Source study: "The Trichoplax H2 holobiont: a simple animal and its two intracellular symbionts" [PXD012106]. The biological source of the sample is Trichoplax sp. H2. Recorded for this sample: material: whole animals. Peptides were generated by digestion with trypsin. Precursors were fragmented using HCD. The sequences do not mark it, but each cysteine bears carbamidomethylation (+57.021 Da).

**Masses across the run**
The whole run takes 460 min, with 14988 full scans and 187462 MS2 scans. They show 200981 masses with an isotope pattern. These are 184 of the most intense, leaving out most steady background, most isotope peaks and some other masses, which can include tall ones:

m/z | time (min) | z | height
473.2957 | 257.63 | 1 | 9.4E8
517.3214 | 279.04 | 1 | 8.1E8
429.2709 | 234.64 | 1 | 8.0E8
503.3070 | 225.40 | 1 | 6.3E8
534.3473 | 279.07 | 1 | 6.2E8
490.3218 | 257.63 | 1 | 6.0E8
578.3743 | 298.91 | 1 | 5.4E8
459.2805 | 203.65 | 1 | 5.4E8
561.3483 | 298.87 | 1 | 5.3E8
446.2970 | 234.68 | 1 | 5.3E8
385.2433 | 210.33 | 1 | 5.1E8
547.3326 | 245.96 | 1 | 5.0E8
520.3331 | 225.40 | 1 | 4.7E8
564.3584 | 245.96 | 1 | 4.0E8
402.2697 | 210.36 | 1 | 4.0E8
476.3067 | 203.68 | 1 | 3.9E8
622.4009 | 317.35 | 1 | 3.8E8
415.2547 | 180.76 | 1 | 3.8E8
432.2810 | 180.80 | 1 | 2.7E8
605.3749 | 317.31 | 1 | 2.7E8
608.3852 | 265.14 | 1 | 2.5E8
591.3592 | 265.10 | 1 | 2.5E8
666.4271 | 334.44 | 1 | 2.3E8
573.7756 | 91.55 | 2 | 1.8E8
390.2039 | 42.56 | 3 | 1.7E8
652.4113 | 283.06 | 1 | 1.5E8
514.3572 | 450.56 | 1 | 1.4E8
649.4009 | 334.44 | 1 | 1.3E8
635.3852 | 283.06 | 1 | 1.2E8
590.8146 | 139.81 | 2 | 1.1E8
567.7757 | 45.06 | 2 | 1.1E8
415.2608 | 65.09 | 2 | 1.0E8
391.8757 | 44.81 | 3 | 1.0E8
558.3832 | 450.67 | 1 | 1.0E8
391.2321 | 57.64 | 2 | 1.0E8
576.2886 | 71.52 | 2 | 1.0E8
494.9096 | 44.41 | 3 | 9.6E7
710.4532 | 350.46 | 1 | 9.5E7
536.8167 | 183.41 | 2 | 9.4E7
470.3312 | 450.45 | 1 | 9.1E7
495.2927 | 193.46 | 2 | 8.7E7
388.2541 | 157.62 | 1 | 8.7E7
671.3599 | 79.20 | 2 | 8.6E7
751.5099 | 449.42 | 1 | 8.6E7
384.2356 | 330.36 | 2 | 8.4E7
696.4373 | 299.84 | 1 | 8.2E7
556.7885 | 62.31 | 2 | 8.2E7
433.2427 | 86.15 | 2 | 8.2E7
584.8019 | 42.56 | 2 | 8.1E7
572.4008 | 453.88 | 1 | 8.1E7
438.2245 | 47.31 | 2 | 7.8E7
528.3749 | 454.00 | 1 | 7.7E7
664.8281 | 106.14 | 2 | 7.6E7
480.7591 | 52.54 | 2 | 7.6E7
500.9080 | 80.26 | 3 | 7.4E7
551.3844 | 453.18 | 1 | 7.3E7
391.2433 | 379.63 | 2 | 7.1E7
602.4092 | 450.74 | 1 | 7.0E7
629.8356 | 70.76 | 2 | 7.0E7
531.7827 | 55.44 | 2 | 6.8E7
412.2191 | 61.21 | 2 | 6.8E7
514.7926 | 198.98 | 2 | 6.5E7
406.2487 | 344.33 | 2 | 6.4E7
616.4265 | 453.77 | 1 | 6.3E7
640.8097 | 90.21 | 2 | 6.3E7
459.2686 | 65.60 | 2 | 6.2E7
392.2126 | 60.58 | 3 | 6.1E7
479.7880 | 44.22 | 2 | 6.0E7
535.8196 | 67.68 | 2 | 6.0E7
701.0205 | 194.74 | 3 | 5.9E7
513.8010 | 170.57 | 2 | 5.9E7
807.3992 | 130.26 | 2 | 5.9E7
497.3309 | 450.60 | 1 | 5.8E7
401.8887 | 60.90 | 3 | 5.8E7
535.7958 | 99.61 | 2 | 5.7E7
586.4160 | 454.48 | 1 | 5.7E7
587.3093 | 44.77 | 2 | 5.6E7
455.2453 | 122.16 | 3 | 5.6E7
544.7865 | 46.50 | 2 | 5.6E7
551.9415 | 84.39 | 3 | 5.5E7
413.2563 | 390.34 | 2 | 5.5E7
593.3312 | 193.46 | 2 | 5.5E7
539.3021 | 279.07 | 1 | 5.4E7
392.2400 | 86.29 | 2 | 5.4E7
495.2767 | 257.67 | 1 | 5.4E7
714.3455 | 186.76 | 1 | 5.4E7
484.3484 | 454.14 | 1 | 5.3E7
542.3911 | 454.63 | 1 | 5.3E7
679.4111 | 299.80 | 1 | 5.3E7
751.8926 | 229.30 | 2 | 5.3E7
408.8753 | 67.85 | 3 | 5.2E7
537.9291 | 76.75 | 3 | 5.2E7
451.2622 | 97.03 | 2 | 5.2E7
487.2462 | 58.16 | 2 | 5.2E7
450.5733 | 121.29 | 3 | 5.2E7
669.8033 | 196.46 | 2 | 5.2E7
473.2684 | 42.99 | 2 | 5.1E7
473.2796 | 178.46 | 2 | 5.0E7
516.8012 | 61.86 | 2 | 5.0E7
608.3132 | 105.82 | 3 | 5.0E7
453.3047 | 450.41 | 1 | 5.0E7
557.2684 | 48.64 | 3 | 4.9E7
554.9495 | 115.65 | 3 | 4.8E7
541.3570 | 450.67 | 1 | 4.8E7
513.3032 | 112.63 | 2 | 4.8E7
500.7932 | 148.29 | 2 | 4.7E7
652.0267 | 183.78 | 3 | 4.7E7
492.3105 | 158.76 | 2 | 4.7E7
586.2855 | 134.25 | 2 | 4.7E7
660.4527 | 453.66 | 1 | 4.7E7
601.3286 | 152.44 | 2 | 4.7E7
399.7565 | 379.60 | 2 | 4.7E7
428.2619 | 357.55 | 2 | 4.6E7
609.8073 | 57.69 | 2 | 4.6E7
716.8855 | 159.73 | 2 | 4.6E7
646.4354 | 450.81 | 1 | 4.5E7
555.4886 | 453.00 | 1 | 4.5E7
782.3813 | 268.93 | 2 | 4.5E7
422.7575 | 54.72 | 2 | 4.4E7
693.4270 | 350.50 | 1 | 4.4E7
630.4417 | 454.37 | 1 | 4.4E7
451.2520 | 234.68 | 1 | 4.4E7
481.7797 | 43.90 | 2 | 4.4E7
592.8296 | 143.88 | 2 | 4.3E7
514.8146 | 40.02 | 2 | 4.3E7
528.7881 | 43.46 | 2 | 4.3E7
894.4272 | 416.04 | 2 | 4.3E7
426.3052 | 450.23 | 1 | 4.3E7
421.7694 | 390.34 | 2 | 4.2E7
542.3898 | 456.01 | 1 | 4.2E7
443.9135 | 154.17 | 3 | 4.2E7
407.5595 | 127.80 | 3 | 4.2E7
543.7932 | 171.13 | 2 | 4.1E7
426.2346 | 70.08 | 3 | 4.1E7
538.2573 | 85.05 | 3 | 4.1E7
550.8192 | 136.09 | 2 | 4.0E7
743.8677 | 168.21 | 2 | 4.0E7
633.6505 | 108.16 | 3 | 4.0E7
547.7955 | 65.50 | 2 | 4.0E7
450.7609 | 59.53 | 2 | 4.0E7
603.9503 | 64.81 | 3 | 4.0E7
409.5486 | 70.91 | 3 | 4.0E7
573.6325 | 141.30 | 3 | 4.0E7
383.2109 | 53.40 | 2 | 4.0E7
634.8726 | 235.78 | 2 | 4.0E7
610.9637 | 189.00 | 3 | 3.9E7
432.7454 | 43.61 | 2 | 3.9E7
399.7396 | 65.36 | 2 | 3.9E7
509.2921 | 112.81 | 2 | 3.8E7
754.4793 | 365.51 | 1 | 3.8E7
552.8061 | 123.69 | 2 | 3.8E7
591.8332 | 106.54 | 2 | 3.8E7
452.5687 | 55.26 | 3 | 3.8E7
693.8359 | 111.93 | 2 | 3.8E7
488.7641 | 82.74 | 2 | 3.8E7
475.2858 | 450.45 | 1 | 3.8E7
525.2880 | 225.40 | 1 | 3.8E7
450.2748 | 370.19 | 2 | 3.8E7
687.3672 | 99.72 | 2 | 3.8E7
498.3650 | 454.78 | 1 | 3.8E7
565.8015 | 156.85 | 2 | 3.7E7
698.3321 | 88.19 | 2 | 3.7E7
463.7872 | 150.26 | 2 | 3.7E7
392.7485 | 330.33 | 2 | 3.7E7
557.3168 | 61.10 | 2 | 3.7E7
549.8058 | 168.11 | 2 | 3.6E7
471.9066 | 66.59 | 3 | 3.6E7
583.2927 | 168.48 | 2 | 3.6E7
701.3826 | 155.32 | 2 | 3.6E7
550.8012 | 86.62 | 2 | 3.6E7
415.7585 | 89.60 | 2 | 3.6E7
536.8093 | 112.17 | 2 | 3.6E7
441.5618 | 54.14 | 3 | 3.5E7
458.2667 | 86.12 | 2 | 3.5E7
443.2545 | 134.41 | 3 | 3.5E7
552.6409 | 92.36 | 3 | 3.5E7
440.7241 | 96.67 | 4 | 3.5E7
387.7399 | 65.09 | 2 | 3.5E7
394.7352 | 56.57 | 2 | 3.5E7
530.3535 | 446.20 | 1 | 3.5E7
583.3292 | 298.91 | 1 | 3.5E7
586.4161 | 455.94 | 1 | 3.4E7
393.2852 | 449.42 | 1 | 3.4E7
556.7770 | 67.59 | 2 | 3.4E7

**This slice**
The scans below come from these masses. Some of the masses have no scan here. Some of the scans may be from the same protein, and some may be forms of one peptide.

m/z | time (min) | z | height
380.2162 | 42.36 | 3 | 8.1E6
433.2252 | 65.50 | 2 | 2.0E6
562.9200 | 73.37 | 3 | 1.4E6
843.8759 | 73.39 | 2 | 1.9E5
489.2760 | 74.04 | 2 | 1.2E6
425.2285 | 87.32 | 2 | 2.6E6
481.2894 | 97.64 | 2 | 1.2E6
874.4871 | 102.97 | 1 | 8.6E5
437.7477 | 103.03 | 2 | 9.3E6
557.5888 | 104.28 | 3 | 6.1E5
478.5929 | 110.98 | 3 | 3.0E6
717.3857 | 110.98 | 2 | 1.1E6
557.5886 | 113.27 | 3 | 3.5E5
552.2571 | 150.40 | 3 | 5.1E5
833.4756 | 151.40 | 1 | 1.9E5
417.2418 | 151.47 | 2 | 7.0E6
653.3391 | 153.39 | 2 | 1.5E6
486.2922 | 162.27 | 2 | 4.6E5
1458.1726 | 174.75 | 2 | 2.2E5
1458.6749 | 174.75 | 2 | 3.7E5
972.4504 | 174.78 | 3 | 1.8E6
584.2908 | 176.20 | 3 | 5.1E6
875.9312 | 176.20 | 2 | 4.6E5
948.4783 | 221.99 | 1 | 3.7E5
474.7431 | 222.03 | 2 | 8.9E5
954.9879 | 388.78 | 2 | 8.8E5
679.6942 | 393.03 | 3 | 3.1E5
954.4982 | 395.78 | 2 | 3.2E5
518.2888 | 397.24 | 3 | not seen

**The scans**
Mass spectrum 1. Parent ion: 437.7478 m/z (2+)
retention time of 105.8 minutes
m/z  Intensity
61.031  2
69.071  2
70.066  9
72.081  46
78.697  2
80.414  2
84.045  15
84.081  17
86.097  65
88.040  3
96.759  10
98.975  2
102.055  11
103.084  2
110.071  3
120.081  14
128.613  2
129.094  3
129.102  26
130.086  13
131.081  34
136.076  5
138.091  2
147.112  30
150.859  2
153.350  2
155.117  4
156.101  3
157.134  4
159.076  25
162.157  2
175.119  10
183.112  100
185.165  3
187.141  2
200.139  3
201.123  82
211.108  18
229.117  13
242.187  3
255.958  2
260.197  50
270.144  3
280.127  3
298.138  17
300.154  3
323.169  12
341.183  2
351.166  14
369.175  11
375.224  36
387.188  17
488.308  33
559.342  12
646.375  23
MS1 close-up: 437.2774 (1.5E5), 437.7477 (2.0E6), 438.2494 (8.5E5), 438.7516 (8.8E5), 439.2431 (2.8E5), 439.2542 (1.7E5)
Ranking:
#1 EVSAIDLK - confident
Source protein: Small ribosomal subunit protein eS1 (TRIADDRAFT_36460, B3S6Y0, Trichoplax adhaerens)
Fragment matches:
* 147.112 = y(1)
* 260.197 = y(2)
* 375.224 = y(3)
* 488.308 = y(4)
* 559.342 = y(5)
* 646.375 = y(6)
* 229.117 = b(2)
* 387.188 = b(4)
* 129.102 = y(1)-H2O
* 130.086 = y(1)-NH3
* 242.187 = y(2)-H2O
* 211.108 = b(2)-H2O
* 298.138 = b(3)-H2O
* 369.175 = b(4)-H2O
* 102.055 = a(1)
* 201.123 = a(2)
* 131.081 = internal SA-CO
* 159.076 = internal SA
* 300.154 = internal AID
* 72.081 = imm(V)
* 84.045 = imm(E-H2O)
* 84.081 = imm(K-NH3)
* 86.097 = imm(L/I)
* 88.040 = imm(D)

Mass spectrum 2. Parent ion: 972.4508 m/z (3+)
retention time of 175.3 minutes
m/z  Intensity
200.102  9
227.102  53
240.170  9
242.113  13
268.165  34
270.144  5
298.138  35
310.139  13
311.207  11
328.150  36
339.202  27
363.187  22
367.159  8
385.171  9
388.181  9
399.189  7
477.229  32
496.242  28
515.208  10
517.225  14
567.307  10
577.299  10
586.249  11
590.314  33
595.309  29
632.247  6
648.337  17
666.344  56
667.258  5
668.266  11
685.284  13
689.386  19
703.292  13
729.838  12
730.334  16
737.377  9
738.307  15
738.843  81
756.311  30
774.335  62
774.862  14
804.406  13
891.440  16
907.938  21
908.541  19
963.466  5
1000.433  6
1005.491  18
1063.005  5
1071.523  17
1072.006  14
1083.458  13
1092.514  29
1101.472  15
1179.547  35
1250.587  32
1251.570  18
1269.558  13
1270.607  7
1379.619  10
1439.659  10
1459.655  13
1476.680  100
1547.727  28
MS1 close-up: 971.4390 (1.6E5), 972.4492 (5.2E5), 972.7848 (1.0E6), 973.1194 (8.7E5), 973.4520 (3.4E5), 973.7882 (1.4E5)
Ranking:
#1 STAQEDAAPETPAVAPEASSNSDVLNSEK - confident
Source protein: Uncharacterized protein (TRIADDRAFT_33763, B3SD55, Trichoplax adhaerens)
Fragment matches:
* 363.187 = y(3)
* 477.229 = y(4)
* 590.314 = y(5)
* 689.386 = y(6)
* 804.406 = y(7)
* 891.440 = y(8)
* 1005.491 = y(9)
* 1092.514 = y(10)
* 1179.547 = y(11)
* 1250.587 = y(12)
* 1379.619 = y(13)
* 1476.680 = y(14)
* 738.843 = y(14)^2
* 1547.727 = y(15)
* 907.938 = y(18)^2
* 1071.523 = y(21)^2
* 388.181 = b(4)
* 517.225 = b(5)
* 632.247 = b(6)
* 703.292 = b(7)
* 774.335 = b(8)
* 1000.433 = b(10)
* 1101.472 = b(11)
* 1269.558 = b(13)
* 1439.659 = b(15)
* 1459.655 = y(14)-NH3
* 729.838 = y(14)-H2O^2
* 730.334 = y(14)-NH3^2
* 1063.005 = y(21)-NH3^2
* 242.113 = b(3)-H2O
* 685.284 = b(7)-H2O
* 756.311 = b(8)-H2O
* 1083.458 = b(11)-H2O
* 200.102 = internal AQ
* 227.102 = internal PE
* 268.165 = internal PAV
* 270.144 = internal TPA
* 298.138 = internal APE
* 310.139 = internal PET-H2O
* 328.150 = internal PET
* 339.202 = internal PAVA
* 385.171 = internal PEAS
* 399.189 = internal APET
* 496.242 = internal PETPA
* 586.249 = internal PEASSN
* 595.309 = internal PETPAV

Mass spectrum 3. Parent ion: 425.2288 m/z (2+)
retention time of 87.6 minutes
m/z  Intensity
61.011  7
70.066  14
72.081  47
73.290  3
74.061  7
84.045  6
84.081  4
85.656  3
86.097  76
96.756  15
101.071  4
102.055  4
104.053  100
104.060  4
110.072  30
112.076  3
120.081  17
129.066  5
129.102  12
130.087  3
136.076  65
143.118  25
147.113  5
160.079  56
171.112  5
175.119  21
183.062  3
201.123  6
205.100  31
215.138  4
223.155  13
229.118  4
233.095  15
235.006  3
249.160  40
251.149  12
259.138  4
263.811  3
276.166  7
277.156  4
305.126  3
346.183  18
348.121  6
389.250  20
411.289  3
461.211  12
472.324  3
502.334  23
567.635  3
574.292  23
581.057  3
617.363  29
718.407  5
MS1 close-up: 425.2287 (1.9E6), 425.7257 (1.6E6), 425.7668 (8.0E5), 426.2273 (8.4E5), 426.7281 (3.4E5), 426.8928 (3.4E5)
Ranking:
#1 MTDIITR - confident
Source protein: Small ribosomal subunit protein eS1 (TRIADDRAFT_36460, B3S6Y0, Trichoplax adhaerens)
Fragment matches:
* 175.119 = y(1)
* 276.166 = y(2)
* 389.250 = y(3)
* 502.334 = y(4)
* 617.363 = y(5)
* 718.407 = y(6)
* 233.095 = b(2)
* 348.121 = b(3)
* 461.211 = b(4)
* 574.292 = b(5)
* 259.138 = y(2)-NH3
* 205.100 = a(2)
* 201.123 = internal DI-CO
* 215.138 = internal IT
* 229.118 = internal DI
* 74.061 = imm(T)
* 86.097 = imm(L/I)
* 104.053 = imm(M)

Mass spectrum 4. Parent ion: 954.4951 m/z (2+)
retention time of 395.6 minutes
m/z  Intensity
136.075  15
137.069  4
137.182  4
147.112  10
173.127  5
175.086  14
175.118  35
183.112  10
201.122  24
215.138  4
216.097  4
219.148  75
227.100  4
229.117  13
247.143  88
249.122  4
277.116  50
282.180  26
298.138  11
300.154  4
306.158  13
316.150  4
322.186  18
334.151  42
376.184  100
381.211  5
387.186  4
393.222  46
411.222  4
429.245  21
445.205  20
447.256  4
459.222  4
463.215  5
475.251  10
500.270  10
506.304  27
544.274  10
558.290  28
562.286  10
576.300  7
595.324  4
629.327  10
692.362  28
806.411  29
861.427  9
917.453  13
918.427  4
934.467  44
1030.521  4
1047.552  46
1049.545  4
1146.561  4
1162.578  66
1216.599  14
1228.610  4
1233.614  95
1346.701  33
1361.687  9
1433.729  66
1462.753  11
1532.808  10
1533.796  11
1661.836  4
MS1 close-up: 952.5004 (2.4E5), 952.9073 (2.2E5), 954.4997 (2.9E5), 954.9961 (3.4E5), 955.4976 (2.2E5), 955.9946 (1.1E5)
Ranking:
#1 VFEVSLADLQNGEIAFR - confident
Source protein: Small ribosomal subunit protein eS1 (TRIADDRAFT_36460, B3S6Y0, Trichoplax adhaerens)
Fragment matches:
* 175.118 = y(1)
* 322.186 = y(2)
* 393.222 = y(3)
* 506.304 = y(4)
* 692.362 = y(6)
* 806.411 = y(7)
* 934.467 = y(8)
* 1047.552 = y(9)
* 1162.578 = y(10)
* 1233.614 = y(11)
* 1346.701 = y(12)
* 1433.729 = y(13)
* 1532.808 = y(14)
* 1661.836 = y(15)
* 247.143 = b(2)
* 376.184 = b(3)
* 475.251 = b(4)
* 562.286 = b(5)
* 861.427 = b(8)
* 459.222 = y(8)-NH3^2
* 1030.521 = y(9)-NH3
* 544.274 = b(5)-H2O
* 219.148 = a(2)
* 447.256 = a(4)
* 173.127 = internal SL-CO
* 183.112 = internal SL-H2O
* 201.122 = internal SL
* 229.117 = internal EV
* 249.122 = internal FE-CO
* 277.116 = internal FE
* 298.138 = internal EVS-H2O
* 300.154 = internal LAD
* 316.150 = internal EVS
* 387.186 = internal SLAD
* 463.215 = internal FEVS

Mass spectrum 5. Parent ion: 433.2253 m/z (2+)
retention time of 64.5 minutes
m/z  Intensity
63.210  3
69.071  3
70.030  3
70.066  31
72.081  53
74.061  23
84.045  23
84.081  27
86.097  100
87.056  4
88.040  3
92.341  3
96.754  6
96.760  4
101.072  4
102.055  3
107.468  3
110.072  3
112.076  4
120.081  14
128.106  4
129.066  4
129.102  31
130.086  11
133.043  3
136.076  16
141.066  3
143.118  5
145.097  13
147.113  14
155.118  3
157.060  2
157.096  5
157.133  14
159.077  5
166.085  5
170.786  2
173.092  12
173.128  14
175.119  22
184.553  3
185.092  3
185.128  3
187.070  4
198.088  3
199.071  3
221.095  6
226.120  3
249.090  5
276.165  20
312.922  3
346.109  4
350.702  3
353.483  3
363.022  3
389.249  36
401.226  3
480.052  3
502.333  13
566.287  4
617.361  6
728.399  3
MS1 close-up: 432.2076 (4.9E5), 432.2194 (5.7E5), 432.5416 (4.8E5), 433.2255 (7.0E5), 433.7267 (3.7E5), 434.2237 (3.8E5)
Compared with scan 3, this peptide measures about 15.99 Da heavier. Recurring here: scan 3's y(1), y(2), y(3), y(4) and y(5). Shifted by that mass: that scan's b(2) to 249.090.
Ranking:
#1 M[Oxidation]TDIITR - confident
Source protein: Small ribosomal subunit protein eS1 (TRIADDRAFT_36460, B3S6Y0, Trichoplax adhaerens)
Fragment matches:
* 175.119 = y(1)
* 276.165 = y(2)
* 389.249 = y(3)
* 502.333 = y(4)
* 617.361 = y(5)
* 249.090 = b(2)
* 350.702 = y(6)-H2O^2
* 185.092 = b(2)-CH4SO
* 346.109 = b(3)-H2O
* 221.095 = a(2)
* 401.226 = p-CH4SO^2
* 74.061 = imm(T)
* 86.097 = imm(L/I)
* 88.040 = imm(D)

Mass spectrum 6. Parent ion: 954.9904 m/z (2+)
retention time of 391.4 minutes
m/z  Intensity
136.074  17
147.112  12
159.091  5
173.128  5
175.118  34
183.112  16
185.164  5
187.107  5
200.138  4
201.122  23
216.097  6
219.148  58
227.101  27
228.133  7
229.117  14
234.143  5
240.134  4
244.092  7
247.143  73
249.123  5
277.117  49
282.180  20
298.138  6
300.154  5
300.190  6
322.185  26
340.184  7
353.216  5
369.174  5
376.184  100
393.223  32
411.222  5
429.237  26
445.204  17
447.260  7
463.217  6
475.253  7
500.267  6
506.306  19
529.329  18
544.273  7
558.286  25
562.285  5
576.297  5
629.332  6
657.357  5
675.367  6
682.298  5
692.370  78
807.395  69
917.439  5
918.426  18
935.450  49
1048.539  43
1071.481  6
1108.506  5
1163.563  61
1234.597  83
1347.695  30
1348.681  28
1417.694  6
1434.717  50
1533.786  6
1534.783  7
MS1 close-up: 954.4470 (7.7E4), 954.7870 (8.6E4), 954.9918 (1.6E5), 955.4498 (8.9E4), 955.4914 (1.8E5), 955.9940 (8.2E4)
Against scan 4, the neutral mass is about 0.99 Da heavier. Shared peaks include that scan's b(3), b(4), b(5), y(1), y(2), y(3), y(4) and y(6). Moved by the same mass: scan 4's y(7) to 807.395, y(8) to 935.450, y(9) to 1048.539, y(10) to 1163.563, y(11) to 1234.597.
Ranking:
#1 VFEVSLADLQN[Deamidated]GEIAFR - confident
Source protein: Small ribosomal subunit protein eS1 (TRIADDRAFT_36460, B3S6Y0, Trichoplax adhaerens)
Fragment matches:
* 175.118 = y(1)
* 322.185 = y(2)
* 393.223 = y(3)
* 506.306 = y(4)
* 692.370 = y(6)
* 807.395 = y(7)
* 935.450 = y(8)
* 1048.539 = y(9)
* 1163.563 = y(10)
* 1234.597 = y(11)
* 1347.695 = y(12)
* 1434.717 = y(13)
* 1533.786 = y(14)
* 247.143 = b(2)
* 376.184 = b(3)
* 475.253 = b(4)
* 562.285 = b(5)
* 675.367 = b(6)
* 917.439 = y(8)-H2O
* 918.426 = y(8)-NH3
* 1417.694 = y(13)-NH3
* 544.273 = b(5)-H2O
* 657.357 = b(6)-H2O
* 219.148 = a(2)
* 447.260 = a(4)
* 173.128 = internal SL-CO
* 183.112 = internal SL-H2O
* 187.107 = internal VS
* 201.122 = internal SL
* 216.097 = internal QN[Deamidated]-CO
* 229.117 = internal EV
* 244.092 = internal QN[Deamidated]
* 249.123 = internal FE-CO
* 277.117 = internal FE
* 282.180 = internal VSL-H2O
* 300.154 = internal LAD
* 300.190 = internal VSL
* 463.217 = internal FEVS
* 1534.783 = y(14) 13C

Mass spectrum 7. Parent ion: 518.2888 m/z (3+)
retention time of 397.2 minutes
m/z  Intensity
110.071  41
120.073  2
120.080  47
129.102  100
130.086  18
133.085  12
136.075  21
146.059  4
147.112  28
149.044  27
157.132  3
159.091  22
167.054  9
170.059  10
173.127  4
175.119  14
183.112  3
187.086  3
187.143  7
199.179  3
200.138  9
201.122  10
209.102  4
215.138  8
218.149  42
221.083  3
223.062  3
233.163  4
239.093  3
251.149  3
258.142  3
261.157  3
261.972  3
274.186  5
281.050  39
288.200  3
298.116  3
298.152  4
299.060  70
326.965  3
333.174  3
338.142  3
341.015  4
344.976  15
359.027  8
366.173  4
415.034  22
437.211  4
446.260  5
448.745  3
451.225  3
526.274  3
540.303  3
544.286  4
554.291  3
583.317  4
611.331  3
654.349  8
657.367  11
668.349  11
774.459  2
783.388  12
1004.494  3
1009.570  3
Ranking:
#1 KWQTLIEAHIDAK - probable
Source protein: Small ribosomal subunit protein eS1 (TRIADDRAFT_36460, B3S6Y0, Trichoplax adhaerens)
Fragment matches:
* 147.112 = y(1)
* 218.149 = y(2)
* 333.174 = y(3)
* 446.260 = y(4)
* 583.317 = y(5)
* 654.349 = y(6)
* 783.388 = y(7)
* 448.745 = y(8)^2
* 1009.570 = y(9)
* 544.286 = b(4)
* 657.367 = b(5)
* 554.291 = b(9)^2
* 668.349 = b(11)^2
* 129.102 = y(1)-H2O
* 130.086 = y(1)-NH3
* 200.138 = y(2)-H2O
* 201.122 = y(2)-NH3
* 611.331 = y(11)-NH3^2
* 298.152 = b(2)-NH3
* 526.274 = b(4)-H2O
* 338.142 = internal EAH
* 366.173 = internal HID
* 437.211 = internal AHID
* 451.225 = internal IEAH
* 110.071 = imm(H)
* 159.091 = imm(W)

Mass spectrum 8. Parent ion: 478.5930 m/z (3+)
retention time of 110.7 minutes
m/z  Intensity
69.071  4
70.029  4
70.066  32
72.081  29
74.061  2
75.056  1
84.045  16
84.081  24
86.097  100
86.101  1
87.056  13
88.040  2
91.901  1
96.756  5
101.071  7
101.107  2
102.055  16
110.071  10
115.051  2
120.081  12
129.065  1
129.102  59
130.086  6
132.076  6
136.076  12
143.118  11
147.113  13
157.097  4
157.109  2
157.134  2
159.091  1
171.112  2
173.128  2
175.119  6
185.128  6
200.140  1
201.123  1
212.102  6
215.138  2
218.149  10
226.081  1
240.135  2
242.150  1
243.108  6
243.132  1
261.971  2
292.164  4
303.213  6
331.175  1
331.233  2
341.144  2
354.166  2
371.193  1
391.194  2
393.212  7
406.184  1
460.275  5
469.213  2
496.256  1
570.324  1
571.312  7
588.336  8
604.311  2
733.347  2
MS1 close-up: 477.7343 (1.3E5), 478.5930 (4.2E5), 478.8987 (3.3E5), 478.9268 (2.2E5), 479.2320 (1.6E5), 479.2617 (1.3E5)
Ranking:
#1 KYTPNELQELAK - confident
Source protein: Uncharacterized protein (TRIADDRAFT_33763, B3SD55, Trichoplax adhaerens)
Fragment matches:
* 147.113 = y(1)
* 74.061 = y(1)^2
* 218.149 = y(2)
* 331.233 = y(3)
* 460.275 = y(4)
* 588.336 = y(5)
* 292.164 = b(2)
* 393.212 = b(3)
* 604.311 = b(5)
* 733.347 = b(6)
* 129.102 = y(1)-H2O
* 130.086 = y(1)-NH3
* 200.140 = y(2)-H2O
* 201.123 = y(2)-NH3
* 570.324 = y(5)-H2O
* 571.312 = y(5)-NH3
* 101.107 = a(1)
* 157.134 = internal LA-CO
* 185.128 = internal LA
* 212.102 = internal PN
* 215.138 = internal EL-CO
* 242.150 = internal LQ
* 243.132 = internal EL
* 341.144 = internal PNE
* 371.193 = internal ELQ
* 70.066 = imm(P)
* 84.045 = imm(E-H2O)
* 84.081 = imm(K-NH3)
* 86.097 = imm(L/I)
* 87.056 = imm(N)
* 101.071 = imm(Q)
* 102.055 = imm(E)
* 136.076 = imm(Y)

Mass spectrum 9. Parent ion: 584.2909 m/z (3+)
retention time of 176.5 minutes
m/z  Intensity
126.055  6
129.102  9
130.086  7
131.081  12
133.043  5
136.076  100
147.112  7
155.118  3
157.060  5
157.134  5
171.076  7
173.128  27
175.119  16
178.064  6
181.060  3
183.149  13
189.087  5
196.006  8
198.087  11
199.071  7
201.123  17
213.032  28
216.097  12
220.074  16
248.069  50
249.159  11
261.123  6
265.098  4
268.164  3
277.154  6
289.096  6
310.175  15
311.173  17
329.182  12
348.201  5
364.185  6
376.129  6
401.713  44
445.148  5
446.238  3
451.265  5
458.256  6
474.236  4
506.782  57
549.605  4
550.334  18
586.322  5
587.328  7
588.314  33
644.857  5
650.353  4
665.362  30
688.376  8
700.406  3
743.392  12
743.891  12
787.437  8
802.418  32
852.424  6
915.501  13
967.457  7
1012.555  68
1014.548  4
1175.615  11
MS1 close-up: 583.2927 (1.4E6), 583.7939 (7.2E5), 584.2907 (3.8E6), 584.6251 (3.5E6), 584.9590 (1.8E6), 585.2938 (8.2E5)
Ranking:
#1 SCQSIYPLHDVYIR - confident
Source protein: Small ribosomal subunit protein eS1 (TRIADDRAFT_36460, B3S6Y0, Trichoplax adhaerens)
Fragment matches:
* 175.119 = y(1)
* 451.265 = y(3)
* 550.334 = y(4)
* 665.362 = y(5)
* 802.418 = y(6)
* 401.713 = y(6)^2
* 915.501 = y(7)
* 458.256 = y(7)^2
* 1012.555 = y(8)
* 506.782 = y(8)^2
* 1175.615 = y(9)
* 588.314 = y(9)^2
* 644.857 = y(10)^2
* 688.376 = y(11)^2
* 248.069 = b(2)
* 376.129 = b(3)
* 743.392 = y(12)-H2O^2
* 743.891 = y(12)-NH3^2
* 445.148 = b(4)-H2O
* 220.074 = a(2)
* 173.128 = internal SI-CO
* 198.087 = internal QS-H2O
* 201.123 = internal SI
* 216.097 = internal QS
* 249.159 = internal IY-CO
* 261.123 = internal YP
* 277.154 = internal IY
* 289.096 = internal CQ
* 311.173 = internal QSI-H2O
* 329.182 = internal QSI
* 348.201 = internal PLH
* 364.185 = internal SIY
* 133.043 = imm(C(cam))
* 136.076 = imm(Y)

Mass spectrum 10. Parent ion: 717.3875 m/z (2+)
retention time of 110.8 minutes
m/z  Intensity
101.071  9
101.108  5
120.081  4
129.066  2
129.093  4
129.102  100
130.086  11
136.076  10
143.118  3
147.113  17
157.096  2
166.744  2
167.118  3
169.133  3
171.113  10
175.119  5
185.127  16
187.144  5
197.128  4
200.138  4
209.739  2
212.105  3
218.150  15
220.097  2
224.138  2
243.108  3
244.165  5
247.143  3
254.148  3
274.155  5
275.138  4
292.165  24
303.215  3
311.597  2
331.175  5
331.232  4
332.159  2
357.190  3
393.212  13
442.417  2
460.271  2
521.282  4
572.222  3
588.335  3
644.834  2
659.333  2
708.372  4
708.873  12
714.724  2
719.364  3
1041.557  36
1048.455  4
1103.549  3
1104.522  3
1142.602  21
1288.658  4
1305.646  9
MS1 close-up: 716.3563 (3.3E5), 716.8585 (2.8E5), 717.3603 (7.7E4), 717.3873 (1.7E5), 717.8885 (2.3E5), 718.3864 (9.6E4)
Same neutral mass as scan 8, at another charge and at about the same time. The peaks in common include scan 8's b(2), b(3), y(1), y(2), y(3), y(4) and y(5).
Ranking:
#1 KYTPNELQELAK - confident
Source protein: Uncharacterized protein (TRIADDRAFT_33763, B3SD55, Trichoplax adhaerens)
Fragment matches:
* 147.113 = y(1)
* 218.150 = y(2)
* 331.232 = y(3)
* 460.271 = y(4)
* 588.335 = y(5)
* 1041.557 = y(9)
* 521.282 = y(9)^2
* 1142.602 = y(10)
* 292.165 = b(2)
* 393.212 = b(3)
* 129.102 = y(1)-H2O
* 130.086 = y(1)-NH3
* 200.138 = y(2)-H2O
* 274.155 = b(2)-H2O
* 275.138 = b(2)-NH3
* 101.108 = a(1)
* 708.372 = p-H2O^2
* 708.873 = p-NH3^2
* 185.127 = internal LA
* 101.071 = imm(Q)
* 136.076 = imm(Y)

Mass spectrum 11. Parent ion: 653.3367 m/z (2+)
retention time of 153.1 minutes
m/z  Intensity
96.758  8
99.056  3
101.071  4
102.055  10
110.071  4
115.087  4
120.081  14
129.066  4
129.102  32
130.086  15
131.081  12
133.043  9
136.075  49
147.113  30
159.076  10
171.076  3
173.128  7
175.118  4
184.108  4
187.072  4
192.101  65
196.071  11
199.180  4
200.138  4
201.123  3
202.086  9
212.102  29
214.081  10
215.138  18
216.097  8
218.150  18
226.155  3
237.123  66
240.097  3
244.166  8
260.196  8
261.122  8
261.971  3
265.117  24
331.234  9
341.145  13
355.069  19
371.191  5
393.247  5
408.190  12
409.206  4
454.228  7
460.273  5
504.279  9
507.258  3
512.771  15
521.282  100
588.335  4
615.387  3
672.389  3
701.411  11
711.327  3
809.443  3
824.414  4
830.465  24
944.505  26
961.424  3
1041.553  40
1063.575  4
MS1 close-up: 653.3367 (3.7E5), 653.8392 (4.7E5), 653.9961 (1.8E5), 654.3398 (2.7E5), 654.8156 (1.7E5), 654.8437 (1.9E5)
Compared with scan 8, this peptide measures about 128.10 Da lighter. Recurring here: that scan's y(1), y(2), y(3), y(4) and y(5). Moved by the same mass: scan 8's b(3) to 265.117 (b(2) here).
Ranking:
#1 YTPNELQELAK - confident
Source protein: Uncharacterized protein (TRIADDRAFT_33763, B3SD55, Trichoplax adhaerens)
Fragment matches:
* 147.113 = y(1)
* 218.150 = y(2)
* 331.234 = y(3)
* 460.273 = y(4)
* 588.335 = y(5)
* 701.411 = y(6)
* 830.465 = y(7)
* 944.505 = y(8)
* 1041.553 = y(9)
* 521.282 = y(9)^2
* 265.117 = b(2)
* 129.102 = y(1)-H2O
* 130.086 = y(1)-NH3
* 200.138 = y(2)-H2O
* 201.123 = y(2)-NH3
* 512.771 = y(9)-NH3^2
* 237.123 = a(2)
* 184.108 = internal PN-CO
* 212.102 = internal PN
* 341.145 = internal PNE
* 371.191 = internal ELQ
* 454.228 = internal PNEL
* 711.327 = internal PNELQE
* 101.071 = imm(Q)
* 102.055 = imm(E)
* 136.075 = imm(Y)

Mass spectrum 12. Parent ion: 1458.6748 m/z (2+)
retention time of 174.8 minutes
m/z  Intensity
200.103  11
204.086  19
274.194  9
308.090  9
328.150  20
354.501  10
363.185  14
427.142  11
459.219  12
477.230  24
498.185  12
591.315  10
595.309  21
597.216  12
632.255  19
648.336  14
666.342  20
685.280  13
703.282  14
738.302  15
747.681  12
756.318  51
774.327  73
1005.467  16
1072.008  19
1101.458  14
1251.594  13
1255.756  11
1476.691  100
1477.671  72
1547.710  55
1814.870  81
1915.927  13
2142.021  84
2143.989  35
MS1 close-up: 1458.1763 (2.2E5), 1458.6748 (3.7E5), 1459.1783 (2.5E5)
Ranking:
#1 STAQEDAAPETPAVAPEASSNSDVLNSEK selected as M+1 - probable
Source protein: Uncharacterized protein (TRIADDRAFT_33763, B3SD55, Trichoplax adhaerens)
Fragment matches:
* 363.185 = y(3)
* 477.230 = y(4)
* 1005.467 = y(9)
* 1476.691 = y(14)
* 1547.710 = y(15)
* 1814.870 = y(18)
* 1915.927 = y(19)
* 2142.021 = y(21)
* 632.255 = b(6)
* 703.282 = b(7)
* 774.327 = b(8)
* 1101.458 = b(11)
* 459.219 = y(4)-H2O
* 685.280 = b(7)-H2O
* 756.318 = b(8)-H2O
* 200.103 = internal AQ
* 328.150 = internal PET
* 595.309 = internal PETPAV

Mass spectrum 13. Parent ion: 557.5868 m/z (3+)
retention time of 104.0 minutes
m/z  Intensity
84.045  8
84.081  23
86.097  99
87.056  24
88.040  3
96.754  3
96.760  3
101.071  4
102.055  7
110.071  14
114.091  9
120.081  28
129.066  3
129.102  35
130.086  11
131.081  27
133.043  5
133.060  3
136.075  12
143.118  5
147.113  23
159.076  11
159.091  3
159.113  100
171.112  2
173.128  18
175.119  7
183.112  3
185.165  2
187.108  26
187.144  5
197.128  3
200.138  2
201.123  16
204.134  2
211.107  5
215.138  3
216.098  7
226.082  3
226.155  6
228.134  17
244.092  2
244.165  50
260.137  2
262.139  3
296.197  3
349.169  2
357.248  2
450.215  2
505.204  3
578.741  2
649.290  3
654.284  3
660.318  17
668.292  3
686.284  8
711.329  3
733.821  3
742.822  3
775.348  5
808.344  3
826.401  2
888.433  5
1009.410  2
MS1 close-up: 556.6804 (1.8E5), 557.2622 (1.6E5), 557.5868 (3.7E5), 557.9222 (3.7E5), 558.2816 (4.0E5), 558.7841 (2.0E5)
Ranking:
#1 SVLTNFHGM[Oxidation]SMTSDK - probable
Source protein: Small ribosomal subunit protein eS1 (TRIADDRAFT_36460, B3S6Y0, Trichoplax adhaerens)
Fragment matches:
* 147.113 = y(1)
* 262.139 = y(2)
* 349.169 = y(3)
* 450.215 = y(4)
* 668.292 = y(6)
* 1009.410 = y(9)
* 505.204 = y(9)^2
* 578.741 = y(10)^2
* 686.284 = y(12)^2
* 742.822 = y(13)^2
* 187.108 = b(2)
* 129.102 = y(1)-H2O
* 130.086 = y(1)-NH3
* 808.344 = y(8)-CH4SO
* 654.284 = y(12)-CH4SO^2
* 733.821 = y(13)-H2O^2
* 159.113 = a(2)
* 187.144 = internal LT-CO
* 197.128 = internal LT-H2O
* 215.138 = internal LT
* 216.098 = internal TN
* 84.081 = imm(K-NH3)
* 86.097 = imm(L/I)
* 87.056 = imm(N)
* 88.040 = imm(D)
* 110.071 = imm(H)
* 120.081 = imm(F)

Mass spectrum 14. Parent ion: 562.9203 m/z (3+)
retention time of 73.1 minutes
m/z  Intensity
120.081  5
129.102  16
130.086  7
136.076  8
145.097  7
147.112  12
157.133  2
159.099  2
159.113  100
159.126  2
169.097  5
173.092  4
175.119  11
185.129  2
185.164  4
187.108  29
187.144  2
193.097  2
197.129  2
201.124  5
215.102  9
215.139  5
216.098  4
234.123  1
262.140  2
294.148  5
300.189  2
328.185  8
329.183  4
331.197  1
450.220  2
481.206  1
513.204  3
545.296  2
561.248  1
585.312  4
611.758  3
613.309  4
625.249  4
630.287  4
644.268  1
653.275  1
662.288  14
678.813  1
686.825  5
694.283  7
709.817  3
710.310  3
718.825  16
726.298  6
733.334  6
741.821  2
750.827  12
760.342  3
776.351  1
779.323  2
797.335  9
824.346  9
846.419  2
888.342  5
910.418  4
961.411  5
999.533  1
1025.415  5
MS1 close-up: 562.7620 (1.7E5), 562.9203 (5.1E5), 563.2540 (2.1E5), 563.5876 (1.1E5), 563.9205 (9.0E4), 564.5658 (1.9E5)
Against scan 13, this peptide measures about 16.00 Da heavier. The peaks in common include that scan's b(2), y(1), y(2) and y(4). Moved by the same mass, divided by the ion's charge: scan 13's y(9) to 1025.415, y(9)^2 to 513.204, y(12)^2 to 694.283, y(13)^2 to 750.827.
Ranking:
#1 SVLTNFHGM[Oxidation]SM[Oxidation]TSDK - confident
Source protein: Small ribosomal subunit protein eS1 (TRIADDRAFT_36460, B3S6Y0, Trichoplax adhaerens)
Fragment matches:
* 147.112 = y(1)
* 262.140 = y(2)
* 450.220 = y(4)
* 888.342 = y(8)
* 1025.415 = y(9)
* 513.204 = y(9)^2
* 694.283 = y(12)^2
* 750.827 = y(13)^2
* 187.108 = b(2)
* 300.189 = b(3)
* 129.102 = y(1)-H2O
* 130.086 = y(1)-NH3
* 824.346 = y(8)-CH4SO
* 481.206 = y(9)-CH4SO^2
* 662.288 = y(12)-CH4SO^2
* 718.825 = y(13)-CH4SO^2
* 741.821 = y(13)-H2O^2
* 169.097 = b(2)-H2O
* 159.113 = a(2)
* 187.144 = internal LT-CO
* 197.129 = internal LT-H2O
* 215.139 = internal LT
* 216.098 = internal TN
* 329.183 = internal LTN
* 120.081 = imm(F)

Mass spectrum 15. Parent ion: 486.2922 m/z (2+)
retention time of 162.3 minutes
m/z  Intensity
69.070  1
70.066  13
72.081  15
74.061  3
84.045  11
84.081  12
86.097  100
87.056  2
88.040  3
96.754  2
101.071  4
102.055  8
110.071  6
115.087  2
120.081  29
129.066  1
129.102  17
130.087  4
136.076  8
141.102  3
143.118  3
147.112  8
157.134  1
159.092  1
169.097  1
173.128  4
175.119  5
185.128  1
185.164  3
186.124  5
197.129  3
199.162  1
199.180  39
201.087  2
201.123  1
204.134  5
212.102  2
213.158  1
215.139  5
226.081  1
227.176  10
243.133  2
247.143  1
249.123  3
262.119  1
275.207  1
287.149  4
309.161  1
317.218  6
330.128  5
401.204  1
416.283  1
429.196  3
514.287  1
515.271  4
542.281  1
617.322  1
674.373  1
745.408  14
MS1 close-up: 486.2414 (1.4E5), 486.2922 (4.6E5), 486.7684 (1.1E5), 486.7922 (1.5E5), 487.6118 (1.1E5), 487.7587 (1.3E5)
Ranking:
#1 LIAEEVLGK - confident
Source protein: Small ribosomal subunit protein eS1 (TRIADDRAFT_36460, B3S6Y0, Trichoplax adhaerens)
Fragment matches:
* 147.112 = y(1)
* 204.134 = y(2)
* 317.218 = y(3)
* 416.283 = y(4)
* 674.373 = y(6)
* 745.408 = y(7)
* 227.176 = b(2)
* 129.102 = y(1)-H2O
* 130.087 = y(1)-NH3
* 186.124 = y(2)-H2O
* 199.180 = a(2)
* 157.134 = internal IA-CO
* 185.128 = internal IA
* 185.164 = internal VL-CO
* 201.087 = internal AE
* 213.158 = internal VL
* 330.128 = internal AEE
* 429.196 = internal AEEV
* 72.081 = imm(V)
* 84.045 = imm(E-H2O)
* 84.081 = imm(K-NH3)
* 86.097 = imm(L/I)
* 102.055 = imm(E)

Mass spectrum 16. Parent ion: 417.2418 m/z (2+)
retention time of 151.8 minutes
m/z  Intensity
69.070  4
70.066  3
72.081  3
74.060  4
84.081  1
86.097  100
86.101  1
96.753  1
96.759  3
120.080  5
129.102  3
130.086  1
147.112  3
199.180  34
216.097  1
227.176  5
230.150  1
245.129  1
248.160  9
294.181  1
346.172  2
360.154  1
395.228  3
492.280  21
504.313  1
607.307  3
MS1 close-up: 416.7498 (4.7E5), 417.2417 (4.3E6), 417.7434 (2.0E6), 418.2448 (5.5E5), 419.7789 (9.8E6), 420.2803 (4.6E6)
Ranking:
#1 IIDPFTK - confident
Source protein: Small ribosomal subunit protein eS1 (TRIADDRAFT_36460, B3S6Y0, Trichoplax adhaerens)
Fragment matches:
* 147.112 = y(1)
* 248.160 = y(2)
* 395.228 = y(3)
* 492.280 = y(4)
* 607.307 = y(5)
* 227.176 = b(2)
* 129.102 = y(1)-H2O
* 130.086 = y(1)-NH3
* 230.150 = y(2)-H2O
* 199.180 = a(2)
* 245.129 = internal PF
* 346.172 = internal PFT
* 360.154 = internal DPF
* 70.066 = imm(P)
* 74.060 = imm(T)
* 84.081 = imm(K-NH3)
* 86.097 = imm(L/I)
* 120.080 = imm(F)

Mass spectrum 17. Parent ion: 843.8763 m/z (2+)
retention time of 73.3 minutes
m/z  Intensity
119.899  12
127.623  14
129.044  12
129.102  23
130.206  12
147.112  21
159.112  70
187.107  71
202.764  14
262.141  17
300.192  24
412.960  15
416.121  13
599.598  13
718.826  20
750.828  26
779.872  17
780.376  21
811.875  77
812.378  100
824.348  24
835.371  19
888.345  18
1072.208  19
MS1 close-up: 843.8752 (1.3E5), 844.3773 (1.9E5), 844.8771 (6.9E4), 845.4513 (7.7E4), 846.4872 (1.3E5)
The same neutral mass as scan 14, in a different charge state and at about the same time. Shared peaks include scan 14's b(2), b(3), y(1), y(2), y(8) and y(13)^2.
Ranking:
#1 SVLTNFHGM[Oxidation]SM[Oxidation]TSDK - probable
Source protein: Small ribosomal subunit protein eS1 (TRIADDRAFT_36460, B3S6Y0, Trichoplax adhaerens)
Fragment matches:
* 147.112 = y(1)
* 262.141 = y(2)
* 888.345 = y(8)
* 750.828 = y(13)^2
* 187.107 = b(2)
* 300.192 = b(3)
* 129.102 = y(1)-H2O
* 824.348 = y(8)-CH4SO
* 718.826 = y(13)-CH4SO^2
* 159.112 = a(2)
* 811.875 = p-CH4SO^2
* 835.371 = p-NH3^2
* 812.378 = p-CH4SO^2 13C

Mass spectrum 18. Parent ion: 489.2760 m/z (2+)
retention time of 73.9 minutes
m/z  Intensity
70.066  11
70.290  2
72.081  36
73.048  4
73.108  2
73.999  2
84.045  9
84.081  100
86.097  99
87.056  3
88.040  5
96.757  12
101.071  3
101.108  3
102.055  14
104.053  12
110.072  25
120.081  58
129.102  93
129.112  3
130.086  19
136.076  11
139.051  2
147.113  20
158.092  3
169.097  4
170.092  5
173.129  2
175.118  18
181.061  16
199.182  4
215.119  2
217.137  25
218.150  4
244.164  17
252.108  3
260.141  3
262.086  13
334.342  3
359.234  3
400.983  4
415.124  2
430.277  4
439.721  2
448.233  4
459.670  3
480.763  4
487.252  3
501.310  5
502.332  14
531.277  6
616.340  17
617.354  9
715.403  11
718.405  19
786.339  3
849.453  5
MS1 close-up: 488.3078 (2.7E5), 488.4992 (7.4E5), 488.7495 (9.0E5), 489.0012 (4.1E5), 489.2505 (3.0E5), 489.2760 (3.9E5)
Relative to scan 3, this peptide measures about 128.09 Da heavier. The peaks in common include that scan's y(1), y(4), y(5) and y(6).
Ranking:
#1 KMTDIITR - confident
Source protein: Small ribosomal subunit protein eS1 (TRIADDRAFT_36460, B3S6Y0, Trichoplax adhaerens)
Fragment matches:
* 175.118 = y(1)
* 502.332 = y(4)
* 617.354 = y(5)
* 718.405 = y(6)
* 849.453 = y(7)
* 260.141 = b(2)
* 158.092 = y(1)-NH3
* 101.108 = a(1)
* 480.763 = p-NH3^2
* 84.081 = imm(K-NH3)
* 86.097 = imm(L/I)
* 88.040 = imm(D)
* 104.053 = imm(M)
* 129.112 = imm(R)

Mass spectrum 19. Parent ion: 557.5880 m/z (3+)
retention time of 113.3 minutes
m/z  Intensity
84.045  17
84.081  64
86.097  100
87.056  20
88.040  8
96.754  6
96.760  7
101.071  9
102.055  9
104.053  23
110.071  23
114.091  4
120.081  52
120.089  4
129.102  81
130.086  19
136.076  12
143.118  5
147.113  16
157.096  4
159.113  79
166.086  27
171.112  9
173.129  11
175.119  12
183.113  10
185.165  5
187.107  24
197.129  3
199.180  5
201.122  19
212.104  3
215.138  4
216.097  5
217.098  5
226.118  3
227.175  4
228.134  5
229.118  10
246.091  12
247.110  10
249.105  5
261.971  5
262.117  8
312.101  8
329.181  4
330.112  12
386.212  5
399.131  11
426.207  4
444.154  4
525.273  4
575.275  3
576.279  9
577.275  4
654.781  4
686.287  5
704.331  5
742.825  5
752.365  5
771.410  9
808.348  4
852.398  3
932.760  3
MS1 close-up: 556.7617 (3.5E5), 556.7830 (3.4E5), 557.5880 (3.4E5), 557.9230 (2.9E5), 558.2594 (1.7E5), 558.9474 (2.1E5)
Ranking:
#1 SVLTNFHGM[Oxidation]SMTSDK - unlikely
#2 SVLTNFHGMSM[Oxidation]TSDK - unlikely
Localization is not certain.
Source protein: Small ribosomal subunit protein eS1 (TRIADDRAFT_36460, B3S6Y0, Trichoplax adhaerens), if the peptide is right
Fragment matches (first sequence):
* 147.113 = y(1)
* 686.287 = y(12)^2
* 742.825 = y(13)^2
* 187.107 = b(2)
* 129.102 = y(1)-H2O
* 130.086 = y(1)-NH3
* 166.086 = y(3)-H2O^2
* 217.098 = y(4)-NH3^2
* 808.348 = y(8)-CH4SO
* 159.113 = a(2)
* 197.129 = internal LT-H2O
* 215.138 = internal LT
* 216.097 = internal TN
* 262.117 = internal NF
* 329.181 = internal LTN
* 84.081 = imm(K-NH3)
* 86.097 = imm(L/I)
* 87.056 = imm(N)
* 88.040 = imm(D)
* 104.053 = imm(M)
* 110.071 = imm(H)
* 120.081 = imm(F)

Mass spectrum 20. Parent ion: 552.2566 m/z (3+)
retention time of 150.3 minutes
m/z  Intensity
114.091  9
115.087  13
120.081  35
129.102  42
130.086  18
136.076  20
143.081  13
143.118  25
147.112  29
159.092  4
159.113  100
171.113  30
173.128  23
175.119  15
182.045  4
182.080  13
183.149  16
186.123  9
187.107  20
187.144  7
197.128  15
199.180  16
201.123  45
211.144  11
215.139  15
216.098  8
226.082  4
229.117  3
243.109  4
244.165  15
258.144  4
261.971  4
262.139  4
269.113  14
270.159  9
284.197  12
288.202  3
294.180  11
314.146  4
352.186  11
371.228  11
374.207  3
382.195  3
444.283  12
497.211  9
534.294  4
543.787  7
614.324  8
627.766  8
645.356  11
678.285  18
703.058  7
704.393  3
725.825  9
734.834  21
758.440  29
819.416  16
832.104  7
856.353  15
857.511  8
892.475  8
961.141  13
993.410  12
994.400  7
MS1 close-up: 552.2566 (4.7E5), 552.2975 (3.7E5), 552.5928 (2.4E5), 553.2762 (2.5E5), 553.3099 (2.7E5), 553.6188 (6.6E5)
Compared with scan 13, the neutral mass is about 15.99 Da lighter. Shared peaks include scan 13's b(2), y(1) and y(2). Shifted by that mass, divided by the ion's charge: that scan's y(9) to 993.410, y(9)^2 to 497.211, y(12)^2 to 678.285, y(13)^2 to 734.834.
Ranking:
#1 SVLTNFHGMSMTSDK - confident
Source protein: Small ribosomal subunit protein eS1 (TRIADDRAFT_36460, B3S6Y0, Trichoplax adhaerens)
Fragment matches:
* 147.112 = y(1)
* 262.139 = y(2)
* 856.353 = y(8)
* 993.410 = y(9)
* 497.211 = y(9)^2
* 627.766 = y(11)^2
* 678.285 = y(12)^2
* 734.834 = y(13)^2
* 187.107 = b(2)
* 129.102 = y(1)-H2O
* 130.086 = y(1)-NH3
* 725.825 = y(13)-H2O^2
* 159.113 = a(2)
* 120.081 = imm(F)

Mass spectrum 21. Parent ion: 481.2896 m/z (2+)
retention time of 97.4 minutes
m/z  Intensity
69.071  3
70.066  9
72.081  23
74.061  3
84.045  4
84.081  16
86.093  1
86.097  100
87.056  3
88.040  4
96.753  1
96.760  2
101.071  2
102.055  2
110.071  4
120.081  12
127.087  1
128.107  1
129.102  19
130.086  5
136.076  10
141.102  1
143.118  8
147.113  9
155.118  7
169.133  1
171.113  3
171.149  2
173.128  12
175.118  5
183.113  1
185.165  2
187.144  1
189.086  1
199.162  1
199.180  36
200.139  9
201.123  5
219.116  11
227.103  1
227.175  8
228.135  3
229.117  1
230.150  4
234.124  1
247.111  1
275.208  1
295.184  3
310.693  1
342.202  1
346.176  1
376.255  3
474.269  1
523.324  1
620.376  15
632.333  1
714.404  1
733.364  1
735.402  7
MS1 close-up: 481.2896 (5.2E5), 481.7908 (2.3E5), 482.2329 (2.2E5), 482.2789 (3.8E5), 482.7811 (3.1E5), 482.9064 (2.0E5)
Against scan 16, this peptide measures about 128.10 Da heavier. The peaks in common include scan 16's b(2) and y(1). Shifted by that mass: that scan's y(2) to 376.255 (y(3) here), y(3) to 523.324 (y(4) here), y(4) to 620.376 (y(5) here), y(5) to 735.402 (y(6) here).
Ranking:
#1 IIDPFTKK - confident
Source protein: Small ribosomal subunit protein eS1 (TRIADDRAFT_36460, B3S6Y0, Trichoplax adhaerens)
Fragment matches:
* 147.113 = y(1)
* 275.208 = y(2)
* 376.255 = y(3)
* 523.324 = y(4)
* 620.376 = y(5)
* 310.693 = y(5)^2
* 735.402 = y(6)
* 227.175 = b(2)
* 342.202 = b(3)
* 129.102 = y(1)-H2O
* 130.086 = y(1)-NH3
* 199.180 = a(2)
* 201.123 = internal ID-CO
* 229.117 = internal ID
* 230.150 = internal TK
* 346.176 = internal PFT
* 474.269 = internal PFTK
* 70.066 = imm(P)
* 74.061 = imm(T)
* 84.081 = imm(K-NH3)
* 86.097 = imm(L/I)
* 88.040 = imm(D)
* 120.081 = imm(F)

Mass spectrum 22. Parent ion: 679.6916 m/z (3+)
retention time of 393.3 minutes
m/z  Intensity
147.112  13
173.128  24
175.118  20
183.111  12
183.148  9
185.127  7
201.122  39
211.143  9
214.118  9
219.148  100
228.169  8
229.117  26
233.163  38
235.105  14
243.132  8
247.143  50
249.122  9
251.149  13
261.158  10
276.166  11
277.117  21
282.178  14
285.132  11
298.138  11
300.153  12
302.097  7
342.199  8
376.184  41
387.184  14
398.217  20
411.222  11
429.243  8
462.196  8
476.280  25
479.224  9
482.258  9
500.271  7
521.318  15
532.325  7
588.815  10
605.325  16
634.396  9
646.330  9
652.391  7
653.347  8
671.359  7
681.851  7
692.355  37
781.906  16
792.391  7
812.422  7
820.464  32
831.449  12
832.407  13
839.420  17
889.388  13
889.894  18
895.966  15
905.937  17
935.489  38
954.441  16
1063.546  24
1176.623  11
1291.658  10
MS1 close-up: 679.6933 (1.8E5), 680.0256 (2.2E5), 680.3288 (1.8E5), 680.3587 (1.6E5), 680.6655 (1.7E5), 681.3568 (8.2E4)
Against scan 6, this peptide measures about 128.09 Da heavier. Recurring here: that scan's b(2) and b(3). Moved by the same mass: scan 6's y(3) to 521.318 (y(4) here), y(4) to 634.396 (y(5) here), y(6) to 820.464 (y(7) here), y(7) to 935.489 (y(8) here), y(8) to 1063.546 (y(9) here).
Ranking:
#1 VFEVSLADLQN[Deamidated]GEIAFRK - confident
Source protein: Small ribosomal subunit protein eS1 (TRIADDRAFT_36460, B3S6Y0, Trichoplax adhaerens)
Fragment matches:
* 147.112 = y(1)
* 521.318 = y(4)
* 261.158 = y(4)^2
* 634.396 = y(5)
* 820.464 = y(7)
* 935.489 = y(8)
* 1063.546 = y(9)
* 1176.623 = y(10)
* 588.815 = y(10)^2
* 1291.658 = y(11)
* 646.330 = y(11)^2
* 681.851 = y(12)^2
* 781.906 = y(14)^2
* 831.449 = y(15)^2
* 895.966 = y(16)^2
* 247.143 = b(2)
* 376.184 = b(3)
* 219.148 = a(2)
* 300.153 = internal LAD
* 302.097 = internal N[Deamidated]GE
* 387.184 = internal SLAD

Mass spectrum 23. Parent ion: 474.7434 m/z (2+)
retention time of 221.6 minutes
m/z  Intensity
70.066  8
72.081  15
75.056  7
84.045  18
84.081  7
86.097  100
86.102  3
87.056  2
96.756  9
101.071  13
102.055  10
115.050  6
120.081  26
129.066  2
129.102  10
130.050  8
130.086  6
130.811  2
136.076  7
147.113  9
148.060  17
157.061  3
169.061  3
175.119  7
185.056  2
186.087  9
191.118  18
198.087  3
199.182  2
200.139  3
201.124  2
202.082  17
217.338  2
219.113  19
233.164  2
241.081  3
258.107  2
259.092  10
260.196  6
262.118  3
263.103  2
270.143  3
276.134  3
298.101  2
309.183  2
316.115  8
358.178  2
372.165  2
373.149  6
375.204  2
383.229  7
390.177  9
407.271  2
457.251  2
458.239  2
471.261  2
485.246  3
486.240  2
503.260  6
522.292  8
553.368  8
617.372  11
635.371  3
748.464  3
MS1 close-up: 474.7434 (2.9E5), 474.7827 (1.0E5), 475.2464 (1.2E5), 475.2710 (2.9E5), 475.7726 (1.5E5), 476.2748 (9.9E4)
Ranking:
#1 QFNILGQE - probable
Source protein: Uncharacterized protein (TRIADDRAFT_33763, B3SD55, Trichoplax adhaerens)
Fragment matches:
* 148.060 = y(1)
* 276.134 = b(2)
* 390.177 = b(3)
* 503.260 = b(4)
* 130.050 = y(1)-H2O
* 258.107 = y(2)-H2O
* 259.092 = y(2)-NH3
* 316.115 = y(3)-NH3
* 372.165 = b(3)-H2O
* 373.149 = b(3)-NH3
* 485.246 = b(4)-H2O
* 486.240 = b(4)-NH3
* 101.071 = a(1)
* 186.087 = internal GQ
* 262.118 = internal FN
* 375.204 = internal FNI
* 84.045 = imm(E-H2O)
* 86.097 = imm(L/I)
* 87.056 = imm(N)
* 102.055 = imm(E)
* 120.081 = imm(F)

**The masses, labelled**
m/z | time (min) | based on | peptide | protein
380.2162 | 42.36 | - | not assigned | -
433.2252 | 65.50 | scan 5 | M[Oxidation]TDIITR | TRIADDRAFT_36460
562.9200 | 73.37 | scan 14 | SVLTNFHGM[Oxidation]SM[Oxidation]TSDK | TRIADDRAFT_36460
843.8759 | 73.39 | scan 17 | SVLTNFHGM[Oxidation]SM[Oxidation]TSDK | TRIADDRAFT_36460
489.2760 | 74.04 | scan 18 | KMTDIITR | TRIADDRAFT_36460
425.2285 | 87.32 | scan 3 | MTDIITR | TRIADDRAFT_36460
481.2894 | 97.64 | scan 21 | IIDPFTKK | TRIADDRAFT_36460
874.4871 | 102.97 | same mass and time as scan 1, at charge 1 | EVSAIDLK | TRIADDRAFT_36460
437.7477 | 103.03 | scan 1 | EVSAIDLK | TRIADDRAFT_36460
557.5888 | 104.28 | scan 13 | SVLTNFHGM[Oxidation]SMTSDK | TRIADDRAFT_36460
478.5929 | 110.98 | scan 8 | KYTPNELQELAK | Uncharacterized protein (B3SD55)
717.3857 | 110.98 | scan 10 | KYTPNELQELAK | Uncharacterized protein (B3SD55)
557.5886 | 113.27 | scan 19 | SVLTNFHGM[Oxidation]SMTSDK (only a guess) | TRIADDRAFT_36460, if the peptide is right
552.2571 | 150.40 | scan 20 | SVLTNFHGMSMTSDK | TRIADDRAFT_36460
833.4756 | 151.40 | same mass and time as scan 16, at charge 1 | IIDPFTK | TRIADDRAFT_36460
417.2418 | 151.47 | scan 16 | IIDPFTK | TRIADDRAFT_36460
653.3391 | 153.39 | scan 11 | YTPNELQELAK | Uncharacterized protein (B3SD55)
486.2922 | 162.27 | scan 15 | LIAEEVLGK | TRIADDRAFT_36460
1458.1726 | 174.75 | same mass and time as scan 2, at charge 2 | STAQEDAAPETPAVAPEASSNSDVLNSEK | Uncharacterized protein (B3SD55)
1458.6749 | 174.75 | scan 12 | STAQEDAAPETPAVAPEASSNSDVLNSEK selected as M+1 | Uncharacterized protein (B3SD55)
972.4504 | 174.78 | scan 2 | STAQEDAAPETPAVAPEASSNSDVLNSEK | Uncharacterized protein (B3SD55)
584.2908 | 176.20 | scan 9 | SCQSIYPLHDVYIR | TRIADDRAFT_36460
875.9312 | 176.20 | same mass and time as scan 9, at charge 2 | SCQSIYPLHDVYIR | TRIADDRAFT_36460
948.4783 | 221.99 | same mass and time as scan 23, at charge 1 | QFNILGQE | Uncharacterized protein (B3SD55)
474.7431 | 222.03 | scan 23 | QFNILGQE | Uncharacterized protein (B3SD55)
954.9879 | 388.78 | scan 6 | VFEVSLADLQN[Deamidated]GEIAFR | TRIADDRAFT_36460
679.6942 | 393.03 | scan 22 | VFEVSLADLQN[Deamidated]GEIAFRK | TRIADDRAFT_36460
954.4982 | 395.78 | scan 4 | VFEVSLADLQNGEIAFR | TRIADDRAFT_36460
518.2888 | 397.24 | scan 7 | KWQTLIEAHIDAK | TRIADDRAFT_36460

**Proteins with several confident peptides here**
- Scans 1, 3, 4, 5, 6, 7, 9, 13, 14, 15, 16, 17, 18, 20, 21 and 22: 11 peptides of Small ribosomal subunit protein eS1 (TRIADDRAFT_36460, B3S6Y0, Trichoplax adhaerens). These scans cover residues 20-27, 65-82, 85-108, 115-127, 166-181 and 199-212 of its 258 residues. Scan 19 may belong here too.
- Scans 2, 8, 10, 11, 12 and 23: 4 peptides of Uncharacterized protein (TRIADDRAFT_33763, B3SD55, Trichoplax adhaerens). These scans cover residues 424-452 and 490-509 of its 509 residues.